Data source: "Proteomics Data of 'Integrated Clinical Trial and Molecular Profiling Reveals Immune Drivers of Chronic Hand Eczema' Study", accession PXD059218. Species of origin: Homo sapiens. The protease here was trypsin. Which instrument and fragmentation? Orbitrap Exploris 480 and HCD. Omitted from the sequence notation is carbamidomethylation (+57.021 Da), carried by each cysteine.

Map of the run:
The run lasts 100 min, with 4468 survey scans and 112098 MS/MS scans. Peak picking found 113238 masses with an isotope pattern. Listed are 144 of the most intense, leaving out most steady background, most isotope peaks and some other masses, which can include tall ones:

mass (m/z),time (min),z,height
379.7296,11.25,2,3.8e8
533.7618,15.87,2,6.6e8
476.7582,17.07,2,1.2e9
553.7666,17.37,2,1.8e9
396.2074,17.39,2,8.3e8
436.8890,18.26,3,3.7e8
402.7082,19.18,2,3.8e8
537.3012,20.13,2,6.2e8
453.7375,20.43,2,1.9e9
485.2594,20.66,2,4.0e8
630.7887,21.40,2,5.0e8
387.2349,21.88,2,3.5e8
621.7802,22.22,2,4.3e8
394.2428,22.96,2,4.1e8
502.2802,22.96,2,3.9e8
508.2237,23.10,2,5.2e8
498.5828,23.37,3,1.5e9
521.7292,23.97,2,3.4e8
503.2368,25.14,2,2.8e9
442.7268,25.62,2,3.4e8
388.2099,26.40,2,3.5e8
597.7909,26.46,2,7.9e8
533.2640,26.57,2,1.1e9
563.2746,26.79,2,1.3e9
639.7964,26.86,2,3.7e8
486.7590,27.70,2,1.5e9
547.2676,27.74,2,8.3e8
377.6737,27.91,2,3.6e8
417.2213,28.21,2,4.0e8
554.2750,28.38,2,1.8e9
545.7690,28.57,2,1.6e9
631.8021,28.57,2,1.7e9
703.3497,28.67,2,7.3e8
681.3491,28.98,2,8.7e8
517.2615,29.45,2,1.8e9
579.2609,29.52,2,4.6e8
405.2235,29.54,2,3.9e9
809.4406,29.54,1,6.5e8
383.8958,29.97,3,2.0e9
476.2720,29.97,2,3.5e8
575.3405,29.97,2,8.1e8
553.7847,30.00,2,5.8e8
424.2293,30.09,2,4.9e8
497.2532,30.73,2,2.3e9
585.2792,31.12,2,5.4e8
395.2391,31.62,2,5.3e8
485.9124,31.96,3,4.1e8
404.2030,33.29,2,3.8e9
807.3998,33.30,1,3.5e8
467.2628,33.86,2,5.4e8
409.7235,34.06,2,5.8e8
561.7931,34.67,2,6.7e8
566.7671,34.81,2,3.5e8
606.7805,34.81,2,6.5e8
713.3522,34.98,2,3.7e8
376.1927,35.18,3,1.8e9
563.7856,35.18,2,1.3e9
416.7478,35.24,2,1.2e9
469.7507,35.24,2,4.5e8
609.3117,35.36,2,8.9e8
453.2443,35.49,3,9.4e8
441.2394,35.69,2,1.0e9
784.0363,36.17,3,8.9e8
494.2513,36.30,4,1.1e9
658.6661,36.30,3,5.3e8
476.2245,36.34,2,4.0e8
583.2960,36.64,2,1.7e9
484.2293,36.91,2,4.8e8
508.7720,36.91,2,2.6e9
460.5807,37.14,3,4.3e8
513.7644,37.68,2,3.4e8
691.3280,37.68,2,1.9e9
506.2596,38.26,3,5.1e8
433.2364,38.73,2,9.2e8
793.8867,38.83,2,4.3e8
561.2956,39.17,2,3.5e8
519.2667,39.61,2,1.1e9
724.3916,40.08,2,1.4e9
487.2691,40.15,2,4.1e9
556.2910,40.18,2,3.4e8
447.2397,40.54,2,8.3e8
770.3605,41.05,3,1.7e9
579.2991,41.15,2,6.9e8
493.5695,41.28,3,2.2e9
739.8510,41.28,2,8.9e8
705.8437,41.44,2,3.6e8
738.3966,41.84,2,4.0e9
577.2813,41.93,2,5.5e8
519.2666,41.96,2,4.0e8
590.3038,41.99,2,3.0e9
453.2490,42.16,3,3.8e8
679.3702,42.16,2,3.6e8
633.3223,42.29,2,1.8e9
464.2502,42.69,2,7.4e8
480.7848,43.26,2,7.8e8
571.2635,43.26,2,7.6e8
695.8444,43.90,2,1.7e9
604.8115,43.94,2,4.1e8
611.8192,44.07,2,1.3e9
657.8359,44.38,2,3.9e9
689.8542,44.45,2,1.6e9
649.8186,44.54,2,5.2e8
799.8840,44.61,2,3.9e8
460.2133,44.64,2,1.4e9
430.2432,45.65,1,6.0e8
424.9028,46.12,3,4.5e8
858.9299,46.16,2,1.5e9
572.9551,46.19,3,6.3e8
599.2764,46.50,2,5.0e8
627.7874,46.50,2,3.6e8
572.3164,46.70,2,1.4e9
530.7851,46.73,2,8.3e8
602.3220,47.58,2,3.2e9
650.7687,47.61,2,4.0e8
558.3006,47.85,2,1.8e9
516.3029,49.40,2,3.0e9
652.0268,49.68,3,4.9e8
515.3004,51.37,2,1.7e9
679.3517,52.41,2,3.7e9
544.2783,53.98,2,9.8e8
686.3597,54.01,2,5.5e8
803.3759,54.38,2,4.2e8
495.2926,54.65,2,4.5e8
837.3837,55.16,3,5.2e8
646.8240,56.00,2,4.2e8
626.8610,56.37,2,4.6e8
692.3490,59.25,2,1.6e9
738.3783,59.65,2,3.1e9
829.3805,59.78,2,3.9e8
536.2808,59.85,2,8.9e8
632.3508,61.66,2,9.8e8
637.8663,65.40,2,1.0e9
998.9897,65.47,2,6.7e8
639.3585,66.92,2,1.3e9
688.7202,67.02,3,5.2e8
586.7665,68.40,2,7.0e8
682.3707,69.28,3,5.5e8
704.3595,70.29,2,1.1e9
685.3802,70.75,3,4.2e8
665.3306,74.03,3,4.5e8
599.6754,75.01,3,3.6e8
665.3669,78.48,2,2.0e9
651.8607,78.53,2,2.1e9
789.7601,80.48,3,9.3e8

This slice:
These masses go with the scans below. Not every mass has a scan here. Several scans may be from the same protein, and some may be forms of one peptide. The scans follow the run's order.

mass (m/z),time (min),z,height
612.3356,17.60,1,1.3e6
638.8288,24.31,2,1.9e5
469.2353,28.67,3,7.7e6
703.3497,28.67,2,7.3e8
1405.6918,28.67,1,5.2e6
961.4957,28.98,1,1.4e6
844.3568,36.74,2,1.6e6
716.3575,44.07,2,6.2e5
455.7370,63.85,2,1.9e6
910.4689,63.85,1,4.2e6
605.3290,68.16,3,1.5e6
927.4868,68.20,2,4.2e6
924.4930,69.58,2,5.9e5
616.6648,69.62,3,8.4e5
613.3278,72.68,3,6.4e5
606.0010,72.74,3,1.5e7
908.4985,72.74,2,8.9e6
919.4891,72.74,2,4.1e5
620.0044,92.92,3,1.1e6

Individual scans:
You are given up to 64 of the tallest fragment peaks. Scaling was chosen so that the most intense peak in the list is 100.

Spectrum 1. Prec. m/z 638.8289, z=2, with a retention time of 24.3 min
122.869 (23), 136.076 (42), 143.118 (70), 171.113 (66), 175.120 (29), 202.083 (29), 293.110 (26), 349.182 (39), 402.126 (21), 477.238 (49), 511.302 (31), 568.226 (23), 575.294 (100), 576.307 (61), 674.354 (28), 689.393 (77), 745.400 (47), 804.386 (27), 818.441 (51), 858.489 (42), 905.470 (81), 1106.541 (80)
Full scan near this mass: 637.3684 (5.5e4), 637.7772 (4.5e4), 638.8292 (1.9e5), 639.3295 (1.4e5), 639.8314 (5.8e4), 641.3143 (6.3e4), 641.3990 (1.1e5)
Marked peaks: 143.118 is a2, 171.113 is b2, 175.120 is y1, 202.083 is int SN, 349.182 is y3, 477.238 is y4, 576.307 is y5, 689.393 is y6, 818.441 is y7, 905.470 is y8, 1106.541 is y10
Possible sequences:
#1 VASNSELVQSSR [99%]

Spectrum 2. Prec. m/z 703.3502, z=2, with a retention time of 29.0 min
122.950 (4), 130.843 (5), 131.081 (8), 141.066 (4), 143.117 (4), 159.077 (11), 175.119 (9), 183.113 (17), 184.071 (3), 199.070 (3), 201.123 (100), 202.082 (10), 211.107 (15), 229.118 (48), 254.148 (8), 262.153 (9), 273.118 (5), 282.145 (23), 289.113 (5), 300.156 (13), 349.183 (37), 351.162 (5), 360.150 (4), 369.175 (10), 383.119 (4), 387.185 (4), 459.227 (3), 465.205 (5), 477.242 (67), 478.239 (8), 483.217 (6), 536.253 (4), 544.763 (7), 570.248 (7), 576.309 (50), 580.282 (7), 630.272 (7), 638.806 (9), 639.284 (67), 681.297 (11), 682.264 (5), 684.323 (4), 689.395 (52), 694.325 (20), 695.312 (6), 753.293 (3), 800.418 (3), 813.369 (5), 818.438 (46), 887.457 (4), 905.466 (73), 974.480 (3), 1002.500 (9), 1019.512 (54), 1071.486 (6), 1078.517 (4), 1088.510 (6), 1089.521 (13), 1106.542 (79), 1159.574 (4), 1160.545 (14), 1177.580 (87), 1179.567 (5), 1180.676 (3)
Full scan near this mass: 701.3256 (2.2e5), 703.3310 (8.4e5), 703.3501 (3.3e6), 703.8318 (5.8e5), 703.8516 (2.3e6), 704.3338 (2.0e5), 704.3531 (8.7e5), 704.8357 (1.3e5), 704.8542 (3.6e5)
Relative to scan 1, this peptide measures about 129.04 Da heavier. The peaks in common include that scan's y1, y3, y4, y5, y6, y7, y8 and y10. Shifted by that mass: that scan's b2 to 300.156 (b3 here).
Marked peaks: 131.081 is int AS-CO, 141.066 is int AS-H2O, 159.077 is int AS, 175.119 is y1, 184.071 is int SN-H2O, 201.123 is a2, 202.082 is int SN, 211.107 is b2-H2O, 229.118 is b2, 262.153 is y2, 273.118 is int ASN, 282.145 is b3-H2O, 289.113 is int SNS, 300.156 is b3, 349.183 is y3, 360.150 is int ASNS, 369.175 is b4-H2O, 387.185 is b4, 459.227 is y4-H2O, 477.242 is y4, 483.217 is b5-H2O, 570.248 is b6-H2O, 576.309 is y5, 689.395 is y6, 813.369 is b8-NH3, 818.438 is y7, 887.457 is y8-H2O, 905.466 is y8, 1019.512 is y9, 1089.521 is y10-NH3, 1106.542 is y10, 1159.574 is y11-H2O, 1160.545 is y11-NH3, 1177.580 is y11
Possible sequences:
#1 EVASNSELVQSSR [99%]

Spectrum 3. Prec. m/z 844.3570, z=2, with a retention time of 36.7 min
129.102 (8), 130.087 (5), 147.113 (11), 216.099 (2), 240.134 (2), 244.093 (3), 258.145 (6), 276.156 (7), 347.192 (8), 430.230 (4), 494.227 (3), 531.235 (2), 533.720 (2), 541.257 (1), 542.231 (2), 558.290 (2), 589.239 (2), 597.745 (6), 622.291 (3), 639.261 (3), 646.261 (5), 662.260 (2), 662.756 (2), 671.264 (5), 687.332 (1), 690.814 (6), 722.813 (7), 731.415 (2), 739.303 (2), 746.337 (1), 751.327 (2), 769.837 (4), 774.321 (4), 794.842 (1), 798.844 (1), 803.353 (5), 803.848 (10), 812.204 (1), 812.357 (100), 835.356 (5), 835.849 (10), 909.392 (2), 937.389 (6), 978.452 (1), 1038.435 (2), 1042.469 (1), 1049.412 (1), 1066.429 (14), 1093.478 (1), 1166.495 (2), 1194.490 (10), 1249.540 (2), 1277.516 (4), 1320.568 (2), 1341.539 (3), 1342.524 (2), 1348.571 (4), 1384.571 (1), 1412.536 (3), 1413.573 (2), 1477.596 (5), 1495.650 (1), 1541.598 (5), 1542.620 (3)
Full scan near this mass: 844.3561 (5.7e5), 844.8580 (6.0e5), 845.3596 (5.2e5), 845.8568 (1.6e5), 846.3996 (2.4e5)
Marked peaks: 129.102 is y1-H2O, 130.087 is y1-NH3, 147.113 is y1, 216.099 is a2, 244.093 is b2, 258.145 is y2-H2O, 276.156 is y2, 347.192 is y3, 430.230 is y4-CH4SO, 494.227 is y4, 531.235 is b4, 533.720 is b8++, 558.290 is y5-CH4SO, 589.239 is b9-NH3++, 597.745 is b9++, 622.291 is y5, 646.261 is b5, 662.260 is b10-H2O++, 662.756 is b10-NH3++, 671.264 is b10++, 687.332 is y6-CH4SO, 690.814 is y11-CH4SO++, 722.813 is y11++, 751.327 is y6, 774.321 is b6, 812.357 is precursor-CH4SO++, 835.356 is precursor-H2O++, 835.849 is precursor-NH3++, 909.392 is a7, 937.389 is b7, 978.452 is y8-CH4SO, 1038.435 is a8, 1042.469 is y8, 1049.412 is b8-NH3, 1066.429 is b8, 1093.478 is y9-CH4SO, 1166.495 is a9, 1194.490 is b9, 1277.516 is b10-CH4SO, 1341.539 is b10, 1384.571 is a11, 1412.536 is b11, 1477.596 is b12-CH4SO, 1541.598 is b12
Possible sequences:
#1 NEMRDQYEQM[Oxidation]AEK [99%]

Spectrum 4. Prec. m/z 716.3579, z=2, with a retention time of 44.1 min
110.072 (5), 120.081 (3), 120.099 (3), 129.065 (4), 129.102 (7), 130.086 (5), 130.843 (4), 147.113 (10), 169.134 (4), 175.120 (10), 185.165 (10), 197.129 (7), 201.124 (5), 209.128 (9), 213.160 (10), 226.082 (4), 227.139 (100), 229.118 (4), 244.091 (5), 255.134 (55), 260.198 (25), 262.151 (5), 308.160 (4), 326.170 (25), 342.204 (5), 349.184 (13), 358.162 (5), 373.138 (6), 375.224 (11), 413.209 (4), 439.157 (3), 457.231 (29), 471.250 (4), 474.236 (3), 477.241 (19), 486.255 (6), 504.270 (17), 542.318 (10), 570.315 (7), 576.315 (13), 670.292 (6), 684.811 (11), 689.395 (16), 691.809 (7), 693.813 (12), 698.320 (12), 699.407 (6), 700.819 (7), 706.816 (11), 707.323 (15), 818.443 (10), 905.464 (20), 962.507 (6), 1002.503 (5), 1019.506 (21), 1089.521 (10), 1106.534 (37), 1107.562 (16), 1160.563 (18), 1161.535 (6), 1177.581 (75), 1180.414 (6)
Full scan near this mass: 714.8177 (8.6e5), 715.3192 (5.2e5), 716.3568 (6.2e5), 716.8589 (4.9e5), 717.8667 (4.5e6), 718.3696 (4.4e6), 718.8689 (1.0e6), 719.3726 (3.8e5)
Compared with scan 2, this peptide measures about 26.02 Da heavier. Shared peaks include that scan's y4, y5, y6, y7, y8, y9, y10 and y11. Shifted by that mass: that scan's b2 to 255.134, b3 to 326.170, b4 to 413.209.
Marked peaks: 175.120 is y1, 185.165 is int LV-CO, 213.160 is int LV, 227.139 is a2, 255.134 is b2, 262.151 is y2, 308.160 is b3-H2O, 326.170 is b3, 342.204 is int ELV, 349.184 is y3, 413.209 is b4, 477.241 is y4, 576.315 is y5, 689.395 is y6, 818.443 is y7, 905.464 is y8, 1002.503 is y9-NH3, 1019.506 is y9, 1089.521 is y10-NH3, 1106.534 is y10, 1160.563 is y11-NH3, 1177.581 is y11
Possible sequences:
#1 [Delta:H(2)C(2)]-EVASNSELVQSSR [85%]

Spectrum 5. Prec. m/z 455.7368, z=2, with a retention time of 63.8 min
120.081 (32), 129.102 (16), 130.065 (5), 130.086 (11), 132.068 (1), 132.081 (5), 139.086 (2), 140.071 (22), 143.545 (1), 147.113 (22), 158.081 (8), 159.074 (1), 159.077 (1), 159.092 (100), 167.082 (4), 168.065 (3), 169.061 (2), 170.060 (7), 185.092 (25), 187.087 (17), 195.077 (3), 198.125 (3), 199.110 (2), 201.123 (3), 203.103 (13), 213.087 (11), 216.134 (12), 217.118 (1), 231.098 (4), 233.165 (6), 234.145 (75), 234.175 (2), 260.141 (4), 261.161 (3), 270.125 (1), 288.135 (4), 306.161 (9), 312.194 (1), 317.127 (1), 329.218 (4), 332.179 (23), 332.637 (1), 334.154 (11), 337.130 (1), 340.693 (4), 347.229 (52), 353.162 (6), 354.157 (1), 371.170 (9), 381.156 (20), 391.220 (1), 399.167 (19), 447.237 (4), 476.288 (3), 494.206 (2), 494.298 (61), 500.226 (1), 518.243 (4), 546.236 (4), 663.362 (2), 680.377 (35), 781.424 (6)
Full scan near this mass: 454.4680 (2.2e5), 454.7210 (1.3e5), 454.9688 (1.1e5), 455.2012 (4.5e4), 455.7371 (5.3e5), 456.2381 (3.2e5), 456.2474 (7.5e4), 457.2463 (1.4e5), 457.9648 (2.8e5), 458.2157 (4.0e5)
Marked peaks: 120.081 is immonium F, 129.102 is y1-H2O, 130.086 is y1-NH3, 147.113 is y1, 159.092 is immonium W, 201.123 is int LS, 203.103 is a2, 213.087 is b2-H2O, 216.134 is y2-H2O, 217.118 is y2-NH3, 231.098 is b2, 233.165 is int FL-CO, 234.145 is y2, 260.141 is int TW-CO, 261.161 is int FL, 270.125 is int TW-H2O, 288.135 is int TW, 306.161 is int WF-CO, 329.218 is y3-H2O, 332.179 is y5-NH3++, 334.154 is int WF, 340.693 is y5++, 347.229 is y3, 391.220 is y6++, 399.167 is b3-H2O, 447.237 is int WFL, 476.288 is y4-H2O, 494.298 is y4, 546.236 is b4-H2O, 680.377 is y5, 781.424 is y6
Possible sequences:
#1 ETWFLSK [99%]

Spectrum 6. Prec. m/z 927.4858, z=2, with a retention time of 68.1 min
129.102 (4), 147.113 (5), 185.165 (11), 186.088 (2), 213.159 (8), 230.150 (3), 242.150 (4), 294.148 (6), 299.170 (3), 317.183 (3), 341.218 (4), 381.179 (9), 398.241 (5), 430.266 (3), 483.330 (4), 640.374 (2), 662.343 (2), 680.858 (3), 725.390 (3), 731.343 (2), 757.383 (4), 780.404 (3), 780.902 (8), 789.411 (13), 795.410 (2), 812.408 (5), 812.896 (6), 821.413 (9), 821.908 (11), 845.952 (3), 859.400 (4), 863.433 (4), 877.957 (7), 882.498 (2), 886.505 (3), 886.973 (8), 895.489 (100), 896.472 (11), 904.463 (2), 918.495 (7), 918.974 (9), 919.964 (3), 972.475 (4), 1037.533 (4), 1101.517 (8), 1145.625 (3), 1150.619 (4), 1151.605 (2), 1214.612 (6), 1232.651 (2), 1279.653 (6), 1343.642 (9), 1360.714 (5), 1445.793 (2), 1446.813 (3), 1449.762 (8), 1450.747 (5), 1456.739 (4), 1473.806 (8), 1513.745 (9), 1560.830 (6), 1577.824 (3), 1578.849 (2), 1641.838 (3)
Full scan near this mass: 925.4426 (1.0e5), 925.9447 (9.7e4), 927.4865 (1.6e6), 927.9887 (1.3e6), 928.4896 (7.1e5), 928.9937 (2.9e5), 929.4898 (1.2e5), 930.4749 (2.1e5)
Marked peaks: no ion series assigned
Possible sequences: no peptide assigned

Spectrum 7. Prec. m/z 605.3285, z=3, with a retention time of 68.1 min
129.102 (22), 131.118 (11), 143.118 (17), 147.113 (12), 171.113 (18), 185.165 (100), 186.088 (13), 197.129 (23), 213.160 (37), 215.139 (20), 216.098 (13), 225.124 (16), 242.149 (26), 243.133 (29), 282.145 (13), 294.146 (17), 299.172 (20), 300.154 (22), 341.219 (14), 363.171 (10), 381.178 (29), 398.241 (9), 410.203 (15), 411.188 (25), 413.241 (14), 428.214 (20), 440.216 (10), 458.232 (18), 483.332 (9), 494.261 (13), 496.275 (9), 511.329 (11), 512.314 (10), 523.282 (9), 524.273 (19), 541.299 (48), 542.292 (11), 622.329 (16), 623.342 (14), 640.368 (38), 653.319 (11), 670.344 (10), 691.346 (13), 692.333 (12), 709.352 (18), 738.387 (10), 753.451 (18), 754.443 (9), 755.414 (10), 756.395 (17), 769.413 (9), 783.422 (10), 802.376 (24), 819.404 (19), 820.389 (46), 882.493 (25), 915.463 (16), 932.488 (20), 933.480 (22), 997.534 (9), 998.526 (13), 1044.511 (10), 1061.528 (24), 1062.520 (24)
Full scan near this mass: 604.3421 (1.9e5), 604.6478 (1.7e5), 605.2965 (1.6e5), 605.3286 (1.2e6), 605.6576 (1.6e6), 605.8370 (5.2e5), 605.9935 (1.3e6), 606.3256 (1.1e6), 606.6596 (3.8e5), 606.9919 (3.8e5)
Marked peaks: 129.102 is y1-H2O, 143.118 is int GL-CO, 147.113 is y1, 171.113 is int GL, 185.165 is a2, 186.088 is int QG, 213.160 is b2, 215.139 is int LE-CO, 225.124 is int LE-H2O, 242.149 is int LQ, 243.133 is int LE, 282.145 is int GLE-H2O, 294.146 is y2, 299.172 is int LQG, 300.154 is int GLE, 341.219 is b3, 363.171 is y3-H2O, 381.178 is y3, 398.241 is b4, 410.203 is y7++, 413.241 is int GLEI, 428.214 is int QGLE, 440.216 is int ELQS[Dehydrated], 458.232 is y8-NH3++, 483.332 is a5, 494.261 is y4, 511.329 is b5, 622.329 is y5, 623.342 is b6-NH3, 640.368 is b6, 691.346 is y6, 753.451 is b7, 802.376 is y7-NH3, 819.404 is y7, 882.493 is b8, 915.463 is y8-NH3, 932.488 is y8, 997.534 is y9-CH4SO, 1044.511 is y9-NH3, 1061.528 is y9
Possible sequences:
#1 VLQGLEIELQS[Dehydrated]QLSM[Oxidation]K [85%]

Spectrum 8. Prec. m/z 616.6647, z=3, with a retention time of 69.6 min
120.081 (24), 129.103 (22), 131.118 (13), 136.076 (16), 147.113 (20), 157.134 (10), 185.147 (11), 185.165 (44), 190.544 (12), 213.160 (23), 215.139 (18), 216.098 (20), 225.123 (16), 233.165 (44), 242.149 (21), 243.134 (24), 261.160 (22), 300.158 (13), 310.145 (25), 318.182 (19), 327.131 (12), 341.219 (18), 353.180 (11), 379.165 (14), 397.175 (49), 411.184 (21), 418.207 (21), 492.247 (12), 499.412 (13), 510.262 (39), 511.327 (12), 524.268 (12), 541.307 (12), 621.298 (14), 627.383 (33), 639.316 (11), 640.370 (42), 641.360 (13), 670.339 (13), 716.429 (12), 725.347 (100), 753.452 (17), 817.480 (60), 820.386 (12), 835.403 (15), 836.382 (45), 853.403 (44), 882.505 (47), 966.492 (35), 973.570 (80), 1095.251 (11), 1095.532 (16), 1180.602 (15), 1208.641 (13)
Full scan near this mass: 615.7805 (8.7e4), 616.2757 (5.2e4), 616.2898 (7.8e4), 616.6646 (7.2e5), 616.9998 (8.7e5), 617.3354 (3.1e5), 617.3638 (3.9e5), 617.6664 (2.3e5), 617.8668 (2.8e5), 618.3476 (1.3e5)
Against scan 7, the neutral mass is about 34.01 Da heavier. The peaks in common include that scan's b2, b3, b5, b6, b7, b8 and y1. Shifted by that mass: scan 7's y6 to 725.347, y7 to 853.403, y8 to 966.492, y9 to 1095.532.
Marked peaks: 129.103 is y1-H2O, 147.113 is y1, 185.165 is a2, 213.160 is b2, 215.139 is int LE-CO, 216.098 is int QS, 225.123 is int LE-H2O, 242.149 is int LQ, 243.134 is int LE, 300.158 is int GLE, 310.145 is y2, 341.219 is b3, 379.165 is y3-H2O, 397.175 is y3, 418.207 is y7-H2O++, 492.247 is y4-H2O, 510.262 is y4, 511.327 is b5, 621.298 is y5-NH3, 640.370 is b6, 725.347 is y6, 753.452 is b7, 835.403 is y7-H2O, 836.382 is y7-NH3, 853.403 is y7, 882.505 is b8, 966.492 is y8, 1095.532 is y9, 1208.641 is y10
Possible sequences:
#1 VLQGLEIELQSQLSM[Dioxidation]K [90%]

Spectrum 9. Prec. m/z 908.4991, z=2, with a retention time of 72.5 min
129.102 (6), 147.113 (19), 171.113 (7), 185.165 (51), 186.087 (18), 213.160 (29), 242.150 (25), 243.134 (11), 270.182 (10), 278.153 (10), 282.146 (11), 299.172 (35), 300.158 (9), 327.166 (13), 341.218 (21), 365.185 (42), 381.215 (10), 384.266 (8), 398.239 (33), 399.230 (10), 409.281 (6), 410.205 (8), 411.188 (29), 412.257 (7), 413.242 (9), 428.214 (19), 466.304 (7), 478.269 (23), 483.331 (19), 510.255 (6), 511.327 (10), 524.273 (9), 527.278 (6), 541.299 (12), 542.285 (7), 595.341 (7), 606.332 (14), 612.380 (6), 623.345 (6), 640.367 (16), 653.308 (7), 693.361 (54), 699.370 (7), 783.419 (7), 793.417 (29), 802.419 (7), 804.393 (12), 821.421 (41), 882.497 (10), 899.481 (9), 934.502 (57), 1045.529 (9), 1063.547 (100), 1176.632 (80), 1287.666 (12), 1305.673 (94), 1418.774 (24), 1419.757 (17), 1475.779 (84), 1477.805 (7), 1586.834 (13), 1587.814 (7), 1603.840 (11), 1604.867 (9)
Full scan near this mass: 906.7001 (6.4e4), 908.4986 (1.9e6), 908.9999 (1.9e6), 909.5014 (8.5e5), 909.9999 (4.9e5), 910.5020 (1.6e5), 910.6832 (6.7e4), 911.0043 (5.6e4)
Relative to scan 8, this peptide measures about 31.99 Da lighter. Recurring here: scan 8's b2, b3, b5, b6, b8 and y1. Moved by the same mass: scan 8's y2 to 278.153, y3 to 365.185, y4 to 478.269, y6 to 693.361, y7 to 821.421.
Marked peaks: 129.102 is y1-H2O, 147.113 is y1, 171.113 is int GL, 185.165 is a2, 186.087 is int QG, 213.160 is b2, 242.150 is int LQ, 243.134 is int LE, 278.153 is y2, 282.146 is int GLE-H2O, 299.172 is int LQG, 300.158 is int GLE, 341.218 is b3, 365.185 is y3, 381.215 is b4-NH3, 398.239 is b4, 412.257 is int LQGL, 413.242 is int GLEI, 428.214 is int QGLE, 478.269 is y4, 483.331 is a5, 511.327 is b5, 606.332 is y5, 623.345 is b6-NH3, 640.367 is b6, 693.361 is y6, 793.417 is y14-H2O++, 802.419 is y14++, 804.393 is y7-NH3, 821.421 is y7, 882.497 is b8, 934.502 is y8, 1045.529 is y9-H2O, 1063.547 is y9, 1176.632 is y10, 1287.666 is y11-H2O, 1305.673 is y11, 1475.779 is y13, 1603.840 is y14
Possible sequences:
#1 VLQGLEIELQSQLSMK [99%]

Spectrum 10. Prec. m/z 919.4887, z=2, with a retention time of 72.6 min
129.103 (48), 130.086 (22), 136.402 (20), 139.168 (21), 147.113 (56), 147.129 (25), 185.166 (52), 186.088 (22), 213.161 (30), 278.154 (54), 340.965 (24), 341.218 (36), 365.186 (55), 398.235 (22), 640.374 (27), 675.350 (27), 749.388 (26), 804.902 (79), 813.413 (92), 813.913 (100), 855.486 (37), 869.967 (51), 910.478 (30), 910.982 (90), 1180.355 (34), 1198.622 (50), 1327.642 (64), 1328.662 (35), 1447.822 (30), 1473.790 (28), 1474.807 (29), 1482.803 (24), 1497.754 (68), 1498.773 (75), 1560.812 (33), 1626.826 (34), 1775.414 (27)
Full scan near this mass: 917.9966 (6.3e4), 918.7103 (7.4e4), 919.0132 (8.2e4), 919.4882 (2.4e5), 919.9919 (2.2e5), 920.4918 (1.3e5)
Compared with scan 9, the neutral mass is about 21.98 Da heavier. Shared peaks include scan 9's b2, b3, b4, b6, y1, y2 and y3. Shifted by that mass, divided by the ion's charge: that scan's y10 to 1198.622, y11 to 1327.642, y13 to 1497.754, y14++ to 813.413.
Marked peaks: 129.103 is y1-H2O, 130.086 is y1-NH3, 147.113 is y1, 185.166 is a2, 186.088 is int QG, 213.161 is b2, 278.154 is y2, 341.218 is b3, 365.186 is y3, 398.235 is b4, 640.374 is b6, 675.350 is y6-H2O, 749.388 is y13++, 804.902 is y14-NH3++, 813.413 is y14++, 813.913 is y14++ iso1, 869.967 is y15++, 910.478 is precursor-H2O++, 910.982 is precursor-NH3++, 1198.622 is y10, 1327.642 is y11, 1473.790 is b13, 1497.754 is y13, 1560.812 is b14
Possible sequences:
#1 VLQGLEIELQSQLSMK plus a sodium ion in place of a proton (+21.982 Da), site not determined [90%]

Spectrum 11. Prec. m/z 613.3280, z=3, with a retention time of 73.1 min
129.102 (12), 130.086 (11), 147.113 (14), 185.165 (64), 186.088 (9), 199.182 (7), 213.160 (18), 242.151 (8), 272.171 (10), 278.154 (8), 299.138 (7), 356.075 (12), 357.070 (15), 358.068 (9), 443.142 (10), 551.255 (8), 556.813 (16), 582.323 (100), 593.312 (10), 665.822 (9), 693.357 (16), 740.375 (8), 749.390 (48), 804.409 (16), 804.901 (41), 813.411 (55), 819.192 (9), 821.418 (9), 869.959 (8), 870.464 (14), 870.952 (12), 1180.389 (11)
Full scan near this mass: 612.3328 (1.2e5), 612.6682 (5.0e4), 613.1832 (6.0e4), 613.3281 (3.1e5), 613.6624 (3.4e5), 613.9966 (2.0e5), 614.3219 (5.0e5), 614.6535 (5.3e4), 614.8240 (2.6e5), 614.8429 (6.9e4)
Marked peaks: 129.102 is y1-H2O, 130.086 is y1-NH3, 147.113 is y1, 185.165 is a2, 186.088 is int QG, 213.160 is b2, 242.151 is int LQ, 278.154 is y2, 693.357 is y6, 740.375 is y13-H2O++, 749.390 is y13++, 804.409 is y14-H2O++, 804.901 is y14-NH3++, 813.411 is y14++, 821.418 is y7, 869.959 is y15++, 870.464 is y15++ iso1
Possible sequences:
#1 VLQGLEIELQSQLSMK with a sodium ion in place of a proton (+21.982 Da); the site is not settled [40%]

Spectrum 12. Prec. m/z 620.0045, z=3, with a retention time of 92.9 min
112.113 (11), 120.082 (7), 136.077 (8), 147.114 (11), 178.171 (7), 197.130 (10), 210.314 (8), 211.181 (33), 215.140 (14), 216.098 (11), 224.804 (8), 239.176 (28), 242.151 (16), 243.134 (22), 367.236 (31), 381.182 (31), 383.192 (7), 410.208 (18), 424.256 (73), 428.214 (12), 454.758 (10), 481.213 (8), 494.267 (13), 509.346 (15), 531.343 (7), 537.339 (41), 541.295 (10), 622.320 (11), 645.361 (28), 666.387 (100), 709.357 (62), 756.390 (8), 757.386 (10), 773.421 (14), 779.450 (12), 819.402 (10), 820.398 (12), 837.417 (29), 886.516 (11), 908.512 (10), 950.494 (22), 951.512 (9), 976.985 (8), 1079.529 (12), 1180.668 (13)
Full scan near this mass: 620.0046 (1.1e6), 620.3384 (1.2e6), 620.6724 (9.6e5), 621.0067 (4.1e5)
Against scan 7, the neutral mass is about 44.03 Da heavier. The peaks in common include that scan's y1, y3, y4 and y5.
Marked peaks: 147.114 is y1, 211.181 is a2, 215.140 is int LE-CO, 216.098 is int QS, 239.176 is b2, 242.151 is int LQ, 243.134 is int LE, 367.236 is b3, 381.182 is y3, 410.208 is y7-H2O++, 424.256 is b4, 428.214 is int QGLE, 494.267 is y4, 509.346 is a5, 537.339 is b5, 622.320 is y5, 645.361 is y6-CH4SO, 666.387 is b6, 709.357 is y6, 773.421 is y7-CH4SO, 819.402 is y7-H2O, 820.398 is y7-NH3, 837.417 is y7, 908.512 is b8, 950.494 is y8, 1079.529 is y9
Possible sequences:
#1 [Delta:H(2)C(2)]-VLQGLEIELQSQLSM[Oxidation]K [90%]

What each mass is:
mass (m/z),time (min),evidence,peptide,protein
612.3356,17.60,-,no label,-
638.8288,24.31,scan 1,VASNSELVQSSR,KRT16 (or a close relative)
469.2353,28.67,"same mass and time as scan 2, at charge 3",EVASNSELVQSSR,KRT16 (or a close relative)
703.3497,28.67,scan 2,EVASNSELVQSSR,KRT16 (or a close relative)
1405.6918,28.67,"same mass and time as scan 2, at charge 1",EVASNSELVQSSR,KRT16 (or a close relative)
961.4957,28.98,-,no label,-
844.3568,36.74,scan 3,NEMRDQYEQM[Oxidation]AEK,KRT16 (or a close relative)
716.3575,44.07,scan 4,[Delta:H(2)C(2)]-EVASNSELVQSSR,KRT16 (or a close relative)
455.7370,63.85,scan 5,ETWFLSK,KRT16 (or a close relative)
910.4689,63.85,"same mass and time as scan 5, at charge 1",ETWFLSK,KRT16 (or a close relative)
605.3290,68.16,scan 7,VLQGLEIELQS[Dehydrated]QLSM[Oxidation]K,KRT16 (or a close relative)
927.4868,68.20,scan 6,no label,-
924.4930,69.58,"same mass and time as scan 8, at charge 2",VLQGLEIELQSQLSM[Dioxidation]K,KRT16 (or a close relative)
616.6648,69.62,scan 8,VLQGLEIELQSQLSM[Dioxidation]K,KRT16 (or a close relative)
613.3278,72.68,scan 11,"VLQGLEIELQSQLSMK, carrying a sodium ion in place of a proton (+21.982 Da) at an undetermined site (only a guess)","KRT16 (or a close relative), if the peptide is right"
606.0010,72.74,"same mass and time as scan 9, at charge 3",VLQGLEIELQSQLSMK,KRT16 (or a close relative)
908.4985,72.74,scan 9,VLQGLEIELQSQLSMK,KRT16 (or a close relative)
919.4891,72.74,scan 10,VLQGLEIELQSQLSMK with a sodium ion in place of a proton (+21.982 Da) (unlocalised),KRT16 (or a close relative)
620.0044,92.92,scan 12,[Delta:H(2)C(2)]-VLQGLEIELQSQLSM[Oxidation]K,KRT16 (or a close relative)

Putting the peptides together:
- Scans 1, 2, 3, 4, 5, 7, 8, 9, 10 and 12: 5 peptides of Keratin, type I cytoskeletal 16 (KRT16, P08779). These scans cover residues 287-299, 305-311, 318-330 and 339-354 of its 473 residues. Scan 11 may belong here too.